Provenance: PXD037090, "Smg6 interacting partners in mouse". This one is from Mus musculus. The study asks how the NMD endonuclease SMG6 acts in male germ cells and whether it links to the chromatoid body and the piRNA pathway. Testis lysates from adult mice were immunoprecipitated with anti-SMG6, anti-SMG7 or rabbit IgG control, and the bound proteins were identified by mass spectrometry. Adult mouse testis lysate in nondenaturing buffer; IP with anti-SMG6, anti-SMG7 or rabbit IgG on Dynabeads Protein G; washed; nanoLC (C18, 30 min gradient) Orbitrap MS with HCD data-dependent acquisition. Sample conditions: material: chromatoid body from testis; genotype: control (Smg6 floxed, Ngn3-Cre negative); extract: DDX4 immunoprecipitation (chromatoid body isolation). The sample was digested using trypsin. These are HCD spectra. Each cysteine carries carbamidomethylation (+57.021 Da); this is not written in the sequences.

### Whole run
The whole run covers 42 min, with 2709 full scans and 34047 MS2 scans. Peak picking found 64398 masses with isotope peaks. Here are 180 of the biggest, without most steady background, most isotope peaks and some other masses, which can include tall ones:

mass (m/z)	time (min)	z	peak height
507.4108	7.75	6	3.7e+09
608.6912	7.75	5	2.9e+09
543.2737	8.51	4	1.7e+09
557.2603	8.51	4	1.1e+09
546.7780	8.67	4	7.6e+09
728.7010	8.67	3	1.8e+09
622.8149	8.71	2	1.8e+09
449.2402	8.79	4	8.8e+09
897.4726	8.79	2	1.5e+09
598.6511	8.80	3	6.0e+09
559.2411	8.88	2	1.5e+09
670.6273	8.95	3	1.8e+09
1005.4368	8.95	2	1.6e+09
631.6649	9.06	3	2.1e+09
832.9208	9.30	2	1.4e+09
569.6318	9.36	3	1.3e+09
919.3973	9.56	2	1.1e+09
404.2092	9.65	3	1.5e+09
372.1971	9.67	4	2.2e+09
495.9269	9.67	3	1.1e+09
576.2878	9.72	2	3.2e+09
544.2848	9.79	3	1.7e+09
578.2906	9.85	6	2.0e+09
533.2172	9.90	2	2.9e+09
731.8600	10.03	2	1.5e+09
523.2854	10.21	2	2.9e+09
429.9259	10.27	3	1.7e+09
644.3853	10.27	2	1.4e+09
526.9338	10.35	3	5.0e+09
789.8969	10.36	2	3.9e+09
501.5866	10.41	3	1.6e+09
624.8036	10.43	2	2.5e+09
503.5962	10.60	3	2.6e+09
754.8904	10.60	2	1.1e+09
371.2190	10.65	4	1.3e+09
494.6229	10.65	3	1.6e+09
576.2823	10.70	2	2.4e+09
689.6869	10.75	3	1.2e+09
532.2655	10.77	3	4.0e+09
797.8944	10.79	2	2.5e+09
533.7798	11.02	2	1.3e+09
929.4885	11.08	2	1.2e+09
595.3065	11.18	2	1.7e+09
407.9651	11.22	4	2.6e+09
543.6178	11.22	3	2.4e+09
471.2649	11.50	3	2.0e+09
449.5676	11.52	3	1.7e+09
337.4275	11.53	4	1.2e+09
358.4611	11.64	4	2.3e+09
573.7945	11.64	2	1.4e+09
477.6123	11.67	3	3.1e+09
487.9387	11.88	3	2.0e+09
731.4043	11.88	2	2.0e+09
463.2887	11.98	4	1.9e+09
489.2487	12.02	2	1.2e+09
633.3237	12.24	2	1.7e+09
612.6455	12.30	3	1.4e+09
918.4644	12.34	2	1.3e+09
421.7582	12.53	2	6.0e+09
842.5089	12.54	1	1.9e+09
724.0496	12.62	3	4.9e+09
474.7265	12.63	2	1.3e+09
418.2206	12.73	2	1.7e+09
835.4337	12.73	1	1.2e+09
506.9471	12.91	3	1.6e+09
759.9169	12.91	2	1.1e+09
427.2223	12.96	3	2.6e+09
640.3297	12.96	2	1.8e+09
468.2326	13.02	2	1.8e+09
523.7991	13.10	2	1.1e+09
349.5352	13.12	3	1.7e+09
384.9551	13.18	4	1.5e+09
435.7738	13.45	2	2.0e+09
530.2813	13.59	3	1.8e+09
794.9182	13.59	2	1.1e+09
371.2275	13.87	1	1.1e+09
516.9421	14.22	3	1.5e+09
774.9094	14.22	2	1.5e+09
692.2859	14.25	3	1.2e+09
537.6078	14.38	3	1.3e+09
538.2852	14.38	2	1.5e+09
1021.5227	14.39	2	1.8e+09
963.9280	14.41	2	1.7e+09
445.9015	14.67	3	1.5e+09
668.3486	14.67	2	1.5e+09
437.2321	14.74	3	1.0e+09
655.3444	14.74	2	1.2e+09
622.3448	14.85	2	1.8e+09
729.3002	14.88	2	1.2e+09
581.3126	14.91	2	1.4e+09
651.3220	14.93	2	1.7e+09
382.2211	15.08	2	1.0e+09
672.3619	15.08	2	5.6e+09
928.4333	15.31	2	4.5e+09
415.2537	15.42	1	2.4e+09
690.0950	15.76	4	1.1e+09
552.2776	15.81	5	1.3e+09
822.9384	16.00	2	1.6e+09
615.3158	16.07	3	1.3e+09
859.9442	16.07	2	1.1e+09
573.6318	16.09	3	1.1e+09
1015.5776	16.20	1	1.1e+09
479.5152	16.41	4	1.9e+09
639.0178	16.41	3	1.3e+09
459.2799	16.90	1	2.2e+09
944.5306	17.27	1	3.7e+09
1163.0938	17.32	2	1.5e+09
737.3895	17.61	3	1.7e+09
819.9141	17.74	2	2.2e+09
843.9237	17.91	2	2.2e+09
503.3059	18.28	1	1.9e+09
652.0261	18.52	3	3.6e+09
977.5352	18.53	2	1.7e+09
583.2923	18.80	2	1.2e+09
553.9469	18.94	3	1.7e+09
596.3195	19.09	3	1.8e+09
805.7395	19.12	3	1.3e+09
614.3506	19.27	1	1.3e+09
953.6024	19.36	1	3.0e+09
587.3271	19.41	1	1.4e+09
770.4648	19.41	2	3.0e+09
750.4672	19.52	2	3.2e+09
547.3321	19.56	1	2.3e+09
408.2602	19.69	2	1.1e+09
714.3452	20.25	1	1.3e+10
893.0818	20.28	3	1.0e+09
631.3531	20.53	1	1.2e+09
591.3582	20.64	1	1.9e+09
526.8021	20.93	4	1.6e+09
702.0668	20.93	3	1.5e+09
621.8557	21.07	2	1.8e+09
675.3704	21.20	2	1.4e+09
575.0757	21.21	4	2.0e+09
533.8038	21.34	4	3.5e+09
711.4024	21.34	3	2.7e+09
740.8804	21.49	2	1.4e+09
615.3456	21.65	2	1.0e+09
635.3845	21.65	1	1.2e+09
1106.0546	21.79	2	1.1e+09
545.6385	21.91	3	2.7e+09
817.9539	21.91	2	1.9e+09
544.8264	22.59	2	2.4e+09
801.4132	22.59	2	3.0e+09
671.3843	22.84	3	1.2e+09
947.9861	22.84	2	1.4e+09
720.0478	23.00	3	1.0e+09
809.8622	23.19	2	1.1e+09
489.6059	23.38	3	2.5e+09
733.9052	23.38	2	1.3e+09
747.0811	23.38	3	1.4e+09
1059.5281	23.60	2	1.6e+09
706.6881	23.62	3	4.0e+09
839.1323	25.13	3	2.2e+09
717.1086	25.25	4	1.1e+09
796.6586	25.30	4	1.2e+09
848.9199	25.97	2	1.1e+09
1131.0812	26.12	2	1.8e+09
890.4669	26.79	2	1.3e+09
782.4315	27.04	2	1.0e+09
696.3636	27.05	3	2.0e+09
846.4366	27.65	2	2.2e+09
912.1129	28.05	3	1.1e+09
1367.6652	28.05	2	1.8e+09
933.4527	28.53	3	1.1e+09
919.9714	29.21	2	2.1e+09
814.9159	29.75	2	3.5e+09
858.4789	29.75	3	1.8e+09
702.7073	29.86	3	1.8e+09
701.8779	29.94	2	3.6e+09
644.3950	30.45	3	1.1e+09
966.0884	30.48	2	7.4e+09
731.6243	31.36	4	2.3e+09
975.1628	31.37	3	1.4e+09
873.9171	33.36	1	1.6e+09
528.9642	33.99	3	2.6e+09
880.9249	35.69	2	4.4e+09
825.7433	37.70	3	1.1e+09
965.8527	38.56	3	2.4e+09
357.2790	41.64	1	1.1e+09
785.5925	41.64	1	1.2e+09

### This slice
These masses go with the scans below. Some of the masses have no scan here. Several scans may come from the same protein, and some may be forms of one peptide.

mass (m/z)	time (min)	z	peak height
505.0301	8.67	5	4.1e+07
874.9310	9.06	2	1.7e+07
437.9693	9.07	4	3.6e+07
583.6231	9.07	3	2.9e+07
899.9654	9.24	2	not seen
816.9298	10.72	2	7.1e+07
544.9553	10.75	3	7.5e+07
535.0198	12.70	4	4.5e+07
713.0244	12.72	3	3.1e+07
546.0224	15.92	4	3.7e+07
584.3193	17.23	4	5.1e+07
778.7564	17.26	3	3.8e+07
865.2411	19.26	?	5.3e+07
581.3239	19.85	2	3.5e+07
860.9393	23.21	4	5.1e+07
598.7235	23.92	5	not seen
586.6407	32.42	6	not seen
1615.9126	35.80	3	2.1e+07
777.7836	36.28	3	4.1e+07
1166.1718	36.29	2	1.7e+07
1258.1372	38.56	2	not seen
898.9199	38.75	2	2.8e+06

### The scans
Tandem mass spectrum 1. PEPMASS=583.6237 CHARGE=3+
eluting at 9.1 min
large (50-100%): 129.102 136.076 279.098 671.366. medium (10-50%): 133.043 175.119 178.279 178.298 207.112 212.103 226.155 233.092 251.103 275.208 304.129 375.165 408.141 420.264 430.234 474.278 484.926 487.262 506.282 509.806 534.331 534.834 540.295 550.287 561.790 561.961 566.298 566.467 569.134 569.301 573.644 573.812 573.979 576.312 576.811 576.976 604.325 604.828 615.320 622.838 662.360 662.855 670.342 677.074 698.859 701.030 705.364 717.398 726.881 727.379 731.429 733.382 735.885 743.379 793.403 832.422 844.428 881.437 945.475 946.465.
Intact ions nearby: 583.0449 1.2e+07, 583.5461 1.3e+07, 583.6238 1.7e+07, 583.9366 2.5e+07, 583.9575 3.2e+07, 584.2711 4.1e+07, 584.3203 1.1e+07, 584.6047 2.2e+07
Best match: YDEPLGKNDGSVNGKR (confident)
From: Tubulin-folding cofactor B (Tbcb, Q9D1E6)
What each peak is: y13²⁺ = 671.366, imm. Y = 136.076, b2 = 279.098, y11²⁺ = 566.298, y1 = 175.119, a2 = 251.103, y14-NH3²⁺ = 727.379, y14-H2O²⁺ = 726.881, y15²⁺ = 793.403, y9 = 946.465, y4 = 474.278, y13-NH3²⁺ = 662.855, y7 = 717.398, y12²⁺ = 622.838, y8 = 832.422, y13-H2O²⁺ = 662.360, y14²⁺ = 735.885, b3 = 408.141
Likely also present: AYCAPNQTTQQGPSAR (3+), giving y5 = 487.262, y6 = 615.320, y7 = 743.379, y8 = 844.428, y9 = 945.475

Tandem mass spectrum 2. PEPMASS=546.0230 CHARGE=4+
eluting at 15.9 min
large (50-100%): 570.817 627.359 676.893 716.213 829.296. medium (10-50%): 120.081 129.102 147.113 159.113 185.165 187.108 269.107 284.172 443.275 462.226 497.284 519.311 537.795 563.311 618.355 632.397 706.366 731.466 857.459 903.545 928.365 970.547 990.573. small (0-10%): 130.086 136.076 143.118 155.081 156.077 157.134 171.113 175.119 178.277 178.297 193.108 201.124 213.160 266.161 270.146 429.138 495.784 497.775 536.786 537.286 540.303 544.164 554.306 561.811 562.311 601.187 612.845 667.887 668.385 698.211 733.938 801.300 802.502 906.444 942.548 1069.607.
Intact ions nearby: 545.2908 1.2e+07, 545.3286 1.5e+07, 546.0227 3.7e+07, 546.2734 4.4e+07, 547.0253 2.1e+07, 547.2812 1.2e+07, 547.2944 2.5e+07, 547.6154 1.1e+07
Best match: HMCDGDIVIFNRQPTLHK (confident)
From: DNA-directed RNA polymerase II subunit RPB1 (Polr2a, P08775)
What each peak is: y10²⁺ = 627.359, b6 = 716.213, y9²⁺ = 570.817, y11²⁺ = 676.893, b7 = 829.296, y1-H2O = 129.102, IV-CO internal = 185.165, y2 = 284.172, imm. F = 120.081, y1 = 147.113, b8 = 928.365, b2 = 269.107, y10-H2O²⁺ = 618.355, y8²⁺ = 497.284, y9-H2O²⁺ isotope = 562.311, b5 = 601.187, IV internal = 213.160, y1-NH3 = 130.086, a7 = 801.300, b4 = 544.164, y2-H2O = 266.161, y9-H2O²⁺ = 561.811, y11-NH3²⁺ = 668.385, b3 = 429.138, y11-H2O²⁺ = 667.887

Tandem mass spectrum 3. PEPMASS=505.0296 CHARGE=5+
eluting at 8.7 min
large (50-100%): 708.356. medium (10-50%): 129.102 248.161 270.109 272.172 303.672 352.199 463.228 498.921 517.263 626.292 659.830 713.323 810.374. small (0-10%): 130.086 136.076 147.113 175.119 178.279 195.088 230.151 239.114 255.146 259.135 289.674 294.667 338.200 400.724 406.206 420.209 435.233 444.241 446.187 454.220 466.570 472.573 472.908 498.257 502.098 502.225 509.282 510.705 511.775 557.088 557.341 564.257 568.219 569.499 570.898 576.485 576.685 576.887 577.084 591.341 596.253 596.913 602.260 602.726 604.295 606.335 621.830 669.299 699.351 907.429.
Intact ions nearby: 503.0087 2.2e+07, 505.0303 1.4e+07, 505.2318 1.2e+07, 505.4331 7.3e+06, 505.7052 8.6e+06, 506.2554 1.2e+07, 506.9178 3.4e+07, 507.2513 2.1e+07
Best match: THSTHPDDEDSGPYKHISPGDTK (confident)
From: DNA-directed RNA polymerase II subunit RPB1 (Polr2a, P08775)
What each peak is: y5 = 517.263, y2 = 248.161, y1-H2O = 129.102, PGD internal = 270.109, b10²⁺ = 568.219, b2 = 239.114, y5²⁺ = 259.135, y6 = 604.295, imm. Y = 136.076, b5 = 564.257, b16³⁺ = 602.260, y11²⁺ = 621.830, y1 = 147.113, b8²⁺ = 446.187, b9²⁺ = 510.705, y4 = 420.209, y1-NH3 = 130.086, y2-H2O = 230.151, b11-H2O²⁺ = 602.726, HISP internal = 435.233

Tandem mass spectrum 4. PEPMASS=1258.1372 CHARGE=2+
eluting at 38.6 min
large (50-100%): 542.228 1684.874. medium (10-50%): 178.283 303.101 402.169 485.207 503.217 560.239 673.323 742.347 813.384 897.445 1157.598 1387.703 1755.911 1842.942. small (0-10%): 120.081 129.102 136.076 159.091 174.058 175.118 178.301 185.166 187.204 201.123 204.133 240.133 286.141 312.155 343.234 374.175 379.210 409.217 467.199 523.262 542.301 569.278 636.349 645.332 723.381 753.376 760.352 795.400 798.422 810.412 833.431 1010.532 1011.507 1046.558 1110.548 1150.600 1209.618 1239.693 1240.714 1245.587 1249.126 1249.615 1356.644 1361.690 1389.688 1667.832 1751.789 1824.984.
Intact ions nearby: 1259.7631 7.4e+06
Best match: [+42.0106]-MEVTGISAPTVMVFISSSLNSFR (confident)
From: Tubulin-folding cofactor B (Tbcb, Q9D1E6)
What each peak is: b5-H2O = 542.228, y15 = 1684.874, b3 = 402.169, y17 = 1842.942, y8 = 897.445, b2 = 303.101, b5 = 560.239, b6 = 673.323, b4 = 503.217, y10 = 1157.598, y12 = 1387.703, y16 = 1755.911, b4-H2O = 485.207, b7-H2O = 742.347, b8-H2O = 813.384, a3 = 374.175, b1 = 174.058, y7 = 810.412, y9 = 1010.532, y1 = 175.118, prec-NH3²⁺ = 1249.615, y6 = 723.381, imm. F = 120.081, b7 = 760.352, y3 = 409.217, b11-H2O = 1110.548, prec-H2O²⁺ = 1249.126, y15-NH3 = 1667.832, a6 = 645.332, y4 = 523.262, VT internal = 201.123, y5 = 636.349

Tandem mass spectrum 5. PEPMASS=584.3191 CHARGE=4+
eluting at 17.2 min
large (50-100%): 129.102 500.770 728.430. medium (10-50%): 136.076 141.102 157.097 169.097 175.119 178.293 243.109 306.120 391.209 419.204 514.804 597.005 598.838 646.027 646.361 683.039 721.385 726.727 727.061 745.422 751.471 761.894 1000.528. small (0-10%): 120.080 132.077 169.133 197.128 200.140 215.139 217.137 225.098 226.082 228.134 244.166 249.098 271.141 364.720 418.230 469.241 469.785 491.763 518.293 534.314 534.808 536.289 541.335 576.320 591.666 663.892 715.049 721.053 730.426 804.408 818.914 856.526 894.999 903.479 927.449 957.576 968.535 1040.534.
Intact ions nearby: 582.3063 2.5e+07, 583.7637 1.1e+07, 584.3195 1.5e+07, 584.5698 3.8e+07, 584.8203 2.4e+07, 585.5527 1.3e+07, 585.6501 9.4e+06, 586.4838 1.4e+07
Best match: GVNQFGNKYIQQTKPLTLER (confident)
From: Cleavage and polyadenylation specificity factor subunit 5 (Nudt21, Q9CQF3)
What each peak is: a2 = 129.102, y6 = 728.430, y18³⁺ isotope = 727.061, y18³⁺ = 726.727, y16³⁺ isotope = 646.361, y16³⁺ = 646.027, NQ internal = 243.109, imm. Y = 136.076, b2 = 157.097, y15³⁺ = 597.005, y10-NH3²⁺ = 598.838, y1 = 175.119, y12²⁺ = 745.422, y16²⁺ = 968.535, y4 = 518.293, imm. F = 120.080, y11²⁺ = 663.892, y15²⁺ = 894.999, y8 = 957.576, y6²⁺ = 364.720, y7 = 856.526, y9-NH3²⁺ = 534.808, LT-H2O internal = 197.128, LT internal = 215.139, y9-H2O²⁺ = 534.314, b3 = 271.141

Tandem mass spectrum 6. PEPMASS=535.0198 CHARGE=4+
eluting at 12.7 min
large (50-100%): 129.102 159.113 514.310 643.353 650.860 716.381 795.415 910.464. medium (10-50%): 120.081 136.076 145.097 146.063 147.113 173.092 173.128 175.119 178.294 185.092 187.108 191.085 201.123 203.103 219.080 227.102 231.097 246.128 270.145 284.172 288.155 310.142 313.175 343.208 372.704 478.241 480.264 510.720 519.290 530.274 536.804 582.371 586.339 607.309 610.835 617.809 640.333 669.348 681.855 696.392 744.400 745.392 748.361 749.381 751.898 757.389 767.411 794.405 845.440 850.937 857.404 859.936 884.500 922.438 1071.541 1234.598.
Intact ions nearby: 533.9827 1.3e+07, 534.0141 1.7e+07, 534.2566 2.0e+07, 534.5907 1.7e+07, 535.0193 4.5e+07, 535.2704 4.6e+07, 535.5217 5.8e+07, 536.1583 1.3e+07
Best match: MSVTEGGIKYPETTEGGRPK (confident)
From: DNA-directed RNA polymerase II subunit RPB1 (Polr2a, P08775)
What each peak is: y1-H2O = 129.102, y5 = 514.310, y6 = 643.353, y17²⁺ = 910.464, y15²⁺ = 795.415, a2 = 191.085, y7 = 744.400, y10 = 1071.541, y17³⁺ = 607.309, y16²⁺ = 859.936, imm. Y = 136.076, y8 = 845.440, b2 = 219.080, y1 = 147.113, y19³⁺ = 669.348, y7²⁺ = 372.704, y11²⁺ = 617.809, y16-H2O²⁺ = 850.937, y6-H2O²⁺ = 313.175, y11 = 1234.598, y12²⁺ = 681.855, SVT-H2O internal = 270.145, SVT internal = 288.155, y18³⁺ = 640.333

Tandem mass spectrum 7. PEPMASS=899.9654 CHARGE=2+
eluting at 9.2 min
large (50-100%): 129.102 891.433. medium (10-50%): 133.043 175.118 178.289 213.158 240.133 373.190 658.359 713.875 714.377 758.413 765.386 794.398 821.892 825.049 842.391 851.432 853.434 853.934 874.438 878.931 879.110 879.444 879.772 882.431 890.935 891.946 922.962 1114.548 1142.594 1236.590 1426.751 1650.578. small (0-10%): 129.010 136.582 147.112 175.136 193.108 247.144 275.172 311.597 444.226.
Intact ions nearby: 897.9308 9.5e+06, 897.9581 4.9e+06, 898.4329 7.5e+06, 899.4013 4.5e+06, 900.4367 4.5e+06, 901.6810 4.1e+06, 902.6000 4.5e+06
Best match: VLCPSNSQRVPSQAQK (probable)
From: Aurora kinase A (Aurka, P97477)
What each peak is: y1-H2O = 129.102, imm. C(cam) = 133.043, y6 = 658.359, y13 = 1426.751, y13²⁺ isotope = 714.377, y13²⁺ = 713.875, b2 = 213.158, b3 = 373.190, y2 = 275.172, y1 = 147.112

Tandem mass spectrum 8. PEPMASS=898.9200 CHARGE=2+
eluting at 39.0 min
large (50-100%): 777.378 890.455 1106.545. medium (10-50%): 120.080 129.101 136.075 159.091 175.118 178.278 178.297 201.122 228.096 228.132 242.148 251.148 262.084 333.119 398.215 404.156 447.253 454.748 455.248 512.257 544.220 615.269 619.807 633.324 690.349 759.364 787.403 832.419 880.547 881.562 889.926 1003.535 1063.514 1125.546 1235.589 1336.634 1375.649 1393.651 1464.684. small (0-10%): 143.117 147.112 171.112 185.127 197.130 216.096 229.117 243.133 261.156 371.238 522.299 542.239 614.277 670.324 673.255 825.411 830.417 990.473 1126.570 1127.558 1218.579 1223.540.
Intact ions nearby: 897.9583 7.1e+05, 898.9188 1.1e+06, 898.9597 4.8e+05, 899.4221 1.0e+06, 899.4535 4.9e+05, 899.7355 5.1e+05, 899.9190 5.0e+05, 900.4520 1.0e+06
Best match: not identified

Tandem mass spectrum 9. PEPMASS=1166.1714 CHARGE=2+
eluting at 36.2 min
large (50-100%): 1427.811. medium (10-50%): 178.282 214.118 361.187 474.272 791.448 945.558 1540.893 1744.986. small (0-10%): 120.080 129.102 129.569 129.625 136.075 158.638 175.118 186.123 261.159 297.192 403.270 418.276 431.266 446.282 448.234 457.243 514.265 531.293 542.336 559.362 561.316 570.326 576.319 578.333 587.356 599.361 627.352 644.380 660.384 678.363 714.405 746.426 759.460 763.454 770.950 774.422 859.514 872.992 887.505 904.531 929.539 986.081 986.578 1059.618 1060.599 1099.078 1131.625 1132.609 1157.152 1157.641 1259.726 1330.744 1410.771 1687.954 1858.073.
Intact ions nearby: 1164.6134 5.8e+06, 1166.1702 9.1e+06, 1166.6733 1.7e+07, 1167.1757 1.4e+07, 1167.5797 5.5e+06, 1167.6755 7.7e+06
Best match: NVFLLGFIPAKADSVVVLLCR (confident)
From: Regulator of nonsense transcripts 1 (Upf1, Q9EPU0)
What each peak is: y13 = 1427.811, b3 = 361.187, y16 = 1744.986, b4 = 474.272, b7 = 791.448, y14 = 1540.893, y8 = 945.558, b2 = 214.118, b6 = 644.380, b7-NH3 = 774.422, y10 = 1131.625, y13²⁺ = 714.405, y19²⁺ = 1059.618, y17 = 1858.073, b5 = 587.356, b6-NH3 = 627.352, imm. F = 120.080, y16²⁺ = 872.992, b8 = 904.531, a2 = 186.123, y15 = 1687.954, y14²⁺ = 770.950, y18²⁺ isotope = 986.578, a7 = 763.454, y17²⁺ = 929.539, y9 = 1060.599, prec-NH3²⁺ = 1157.641, y1 = 175.118, y5 = 660.384, y11 = 1259.726, y13-NH3 = 1410.771, a5 = 559.362, b8-NH3 = 887.505, b4-NH3 = 457.243, y12 = 1330.744, y18²⁺ = 986.081, FLLG internal = 431.266, y4 = 561.316, y3 = 448.234, b5-NH3 = 570.326, PAK internal = 297.192, y6 = 759.460, FL internal = 261.159, prec-H2O²⁺ = 1157.152

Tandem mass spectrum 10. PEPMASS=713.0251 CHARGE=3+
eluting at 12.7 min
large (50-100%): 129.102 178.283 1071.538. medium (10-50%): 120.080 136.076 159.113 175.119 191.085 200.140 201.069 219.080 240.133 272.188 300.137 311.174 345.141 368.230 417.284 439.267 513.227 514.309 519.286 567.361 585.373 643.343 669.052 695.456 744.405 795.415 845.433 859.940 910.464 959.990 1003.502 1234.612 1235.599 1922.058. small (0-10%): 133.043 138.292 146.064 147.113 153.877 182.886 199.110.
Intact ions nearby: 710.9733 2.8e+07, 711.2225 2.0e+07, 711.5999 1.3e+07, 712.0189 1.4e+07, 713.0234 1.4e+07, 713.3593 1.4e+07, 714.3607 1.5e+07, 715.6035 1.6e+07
The same neutral mass as scan 6, at another charge and at about the same time. Shared peaks include that scan's y6, y7, y8, y10, y11, y15²⁺, y16²⁺ and y17²⁺.
Best match: MSVTEGGIKYPETTEGGRPK (confident)
From: DNA-directed RNA polymerase II subunit RPB1 (Polr2a, P08775)
What each peak is: y1-H2O = 129.102, y10 = 1071.538, y17²⁺ = 910.464, y5 = 514.309, b2 = 219.080, b3-H2O = 300.137, y15²⁺ = 795.415, imm. Y = 136.076, y16²⁺ = 859.940, y11 = 1234.612, y8 = 845.433, a2 = 191.085, TEGG internal = 345.141, b2-H2O = 201.069, y19²⁺ = 1003.502, y18²⁺ = 959.990, y7 = 744.405, y6 = 643.343, y1 = 147.113

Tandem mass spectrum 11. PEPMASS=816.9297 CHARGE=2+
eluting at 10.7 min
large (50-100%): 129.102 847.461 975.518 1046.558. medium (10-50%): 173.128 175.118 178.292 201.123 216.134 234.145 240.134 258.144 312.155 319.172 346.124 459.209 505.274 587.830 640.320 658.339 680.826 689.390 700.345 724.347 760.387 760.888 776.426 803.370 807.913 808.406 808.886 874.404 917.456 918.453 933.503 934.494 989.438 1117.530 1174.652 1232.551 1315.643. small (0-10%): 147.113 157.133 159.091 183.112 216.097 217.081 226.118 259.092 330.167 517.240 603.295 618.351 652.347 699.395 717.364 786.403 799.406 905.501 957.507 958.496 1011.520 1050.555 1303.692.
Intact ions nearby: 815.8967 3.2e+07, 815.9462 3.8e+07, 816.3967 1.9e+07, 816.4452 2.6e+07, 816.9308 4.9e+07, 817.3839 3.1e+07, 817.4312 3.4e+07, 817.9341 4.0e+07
Best match: LSEEKAQASAISVGSR (confident)
From: Tubulin-folding cofactor B (Tbcb, Q9D1E6)
What each peak is: y11 = 1046.558, y10 = 975.518, y9 = 847.461, y8 = 776.426, EK-H2O internal = 240.134, b6 = 658.339, y5 = 505.274, y12²⁺ = 587.830, y3 = 319.172, y12 = 1174.652, b3-H2O = 312.155, EK internal = 258.144, b2 = 201.123, a2 = 173.128, SEE internal = 346.124, y1 = 175.118, b4 = 459.209, y15²⁺ isotope = 760.888, y7 = 689.390, y15²⁺ = 760.387, b7 = 786.403, y13 = 1303.692, y10-NH3 = 958.496, y6 = 618.351, EE internal = 259.092, b2-H2O = 183.112, b3 = 330.167, SE internal = 217.081, y13²⁺ = 652.347, y10-H2O = 957.507

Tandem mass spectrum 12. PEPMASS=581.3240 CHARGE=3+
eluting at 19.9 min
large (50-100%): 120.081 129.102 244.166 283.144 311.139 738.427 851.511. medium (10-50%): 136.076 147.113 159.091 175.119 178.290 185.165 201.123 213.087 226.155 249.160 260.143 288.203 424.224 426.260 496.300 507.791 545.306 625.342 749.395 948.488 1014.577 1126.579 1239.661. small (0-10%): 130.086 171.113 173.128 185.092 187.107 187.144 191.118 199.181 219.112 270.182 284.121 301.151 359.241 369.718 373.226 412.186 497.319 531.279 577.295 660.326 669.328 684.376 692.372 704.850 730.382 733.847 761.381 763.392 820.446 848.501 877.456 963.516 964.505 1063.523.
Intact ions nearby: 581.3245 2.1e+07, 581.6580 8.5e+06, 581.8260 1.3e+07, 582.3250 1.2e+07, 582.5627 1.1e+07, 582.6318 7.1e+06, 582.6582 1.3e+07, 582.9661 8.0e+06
Best match: MKLYSLSVLYKGDPK (likely)
From: Synaptobrevin homolog YKT6 (Ykt6, Q9CQW1), if the peptide is right
What each peak is: y1-H2O = 129.102, y2 = 244.166, imm. Y = 136.076, y1 = 147.113, b2 = 260.143, y2-H2O = 226.155, b3 = 373.226, y1-NH3 = 130.086

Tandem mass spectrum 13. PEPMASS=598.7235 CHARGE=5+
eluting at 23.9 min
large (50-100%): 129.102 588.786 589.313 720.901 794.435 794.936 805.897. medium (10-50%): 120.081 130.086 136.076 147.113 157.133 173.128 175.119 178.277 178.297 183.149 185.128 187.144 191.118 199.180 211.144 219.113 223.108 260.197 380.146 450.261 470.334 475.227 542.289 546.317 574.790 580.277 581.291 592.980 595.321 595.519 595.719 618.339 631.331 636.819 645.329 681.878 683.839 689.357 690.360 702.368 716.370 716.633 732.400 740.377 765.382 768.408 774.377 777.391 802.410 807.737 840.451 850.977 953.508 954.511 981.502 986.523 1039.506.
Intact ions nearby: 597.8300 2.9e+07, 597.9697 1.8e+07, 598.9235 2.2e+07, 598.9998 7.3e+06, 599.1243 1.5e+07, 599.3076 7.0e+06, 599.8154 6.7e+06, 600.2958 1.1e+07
Best match: KTELEDHSVHLLFSANRWEQVPLIK (probable)
From: Thymidylate kinase (Dtymk, P97930)
What each peak is: y13²⁺ isotope = 794.936, y13²⁺ = 794.435, b10²⁺ = 588.786, y12²⁺ = 720.901, y1-H2O = 129.102, imm. F = 120.081, b11²⁺ = 645.329, b10-NH3²⁺ = 580.277, y4 = 470.334, y14²⁺ = 850.977, y1 = 147.113, y24³⁺ = 954.511, prec-NH3⁵⁺ isotope = 595.519, y3²⁺ = 187.144, y2 = 260.197, b20³⁺ = 807.737, prec-NH3⁵⁺ 2nd isotope = 595.719, b11-NH3²⁺ = 636.819, y1-NH3 = 130.086, b9 = 1039.506, prec-NH3⁵⁺ = 595.321

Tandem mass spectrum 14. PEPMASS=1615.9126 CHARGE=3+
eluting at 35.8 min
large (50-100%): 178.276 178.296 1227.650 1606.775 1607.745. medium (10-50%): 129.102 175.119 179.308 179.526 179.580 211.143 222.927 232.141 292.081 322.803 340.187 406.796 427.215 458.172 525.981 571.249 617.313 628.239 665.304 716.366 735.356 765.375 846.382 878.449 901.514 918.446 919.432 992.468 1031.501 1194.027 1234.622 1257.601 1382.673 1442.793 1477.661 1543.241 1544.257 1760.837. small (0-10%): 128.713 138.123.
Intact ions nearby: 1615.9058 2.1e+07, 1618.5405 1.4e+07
Best match: not identified

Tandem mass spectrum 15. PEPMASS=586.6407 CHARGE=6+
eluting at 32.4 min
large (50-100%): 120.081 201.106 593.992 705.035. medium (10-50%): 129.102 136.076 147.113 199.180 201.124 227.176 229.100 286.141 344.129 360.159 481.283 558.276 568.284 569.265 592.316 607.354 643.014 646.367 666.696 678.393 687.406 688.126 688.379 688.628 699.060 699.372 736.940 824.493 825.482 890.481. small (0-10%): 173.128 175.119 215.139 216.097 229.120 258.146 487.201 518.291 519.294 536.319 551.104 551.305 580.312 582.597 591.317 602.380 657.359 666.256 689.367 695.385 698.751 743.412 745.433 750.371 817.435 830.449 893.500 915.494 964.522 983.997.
Best match: QTFCEVPDLDRIIPVLLEHGLERLPEHCK as its M+1 isotope (possible)
From: DNA ligase 1 (Lig1, P37913), if the peptide is right
What each peak is: imm. F = 120.081, y16³⁺ = 643.014, y1-H2O = 129.102, y1 = 147.113, b3-NH3 = 360.159, y15²⁺ = 915.494, y9²⁺ = 591.317, b5 = 666.256

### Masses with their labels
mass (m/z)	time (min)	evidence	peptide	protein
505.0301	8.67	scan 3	THSTHPDDEDSGPYKHISPGDTK	Polr2a
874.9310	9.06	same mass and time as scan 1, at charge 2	YDEPLGKNDGSVNGKR	Tbcb
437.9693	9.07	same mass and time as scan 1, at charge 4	YDEPLGKNDGSVNGKR	Tbcb
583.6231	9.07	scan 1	YDEPLGKNDGSVNGKR	Tbcb
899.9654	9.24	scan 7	VLCPSNSQRVPSQAQK	Aurka
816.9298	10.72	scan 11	LSEEKAQASAISVGSR	Tbcb
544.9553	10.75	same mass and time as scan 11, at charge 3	LSEEKAQASAISVGSR	Tbcb
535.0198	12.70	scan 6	MSVTEGGIKYPETTEGGRPK	Polr2a
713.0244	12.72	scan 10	MSVTEGGIKYPETTEGGRPK	Polr2a
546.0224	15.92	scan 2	HMCDGDIVIFNRQPTLHK	Polr2a
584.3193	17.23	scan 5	GVNQFGNKYIQQTKPLTLER	Nudt21
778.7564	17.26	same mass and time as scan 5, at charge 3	GVNQFGNKYIQQTKPLTLER	Nudt21
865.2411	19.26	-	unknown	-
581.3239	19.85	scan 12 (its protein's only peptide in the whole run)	MKLYSLSVLYKGDPK (uncertain)	Ykt6, if the peptide is right (rests on one peptide)
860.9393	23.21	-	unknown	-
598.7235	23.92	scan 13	KTELEDHSVHLLFSANRWEQVPLIK	Dtymk
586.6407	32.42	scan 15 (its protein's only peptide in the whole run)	QTFCEVPDLDRIIPVLLEHGLERLPEHCK as its M+1 isotope (uncertain)	Lig1, if the peptide is right (rests on one peptide)
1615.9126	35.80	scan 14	unknown	-
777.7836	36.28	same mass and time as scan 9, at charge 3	NVFLLGFIPAKADSVVVLLCR	Upf1
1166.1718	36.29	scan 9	NVFLLGFIPAKADSVVVLLCR	Upf1
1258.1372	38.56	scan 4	[+42.0106]-MEVTGISAPTVMVFISSSLNSFR	Tbcb
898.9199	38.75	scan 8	unknown	-

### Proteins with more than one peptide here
- Scans 1, 4 and 11: 3 peptides of Tubulin-folding cofactor B (Tbcb, Q9D1E6). These scans cover residues 1-23, 149-164 and 197-212 of its 244 residues.
- Scans 2, 3, 6 and 10: 3 peptides of DNA-directed RNA polymerase II subunit RPB1 (Polr2a, P08775). These scans cover residues 34-53, 449-466 and 605-627 of its 1970 residues.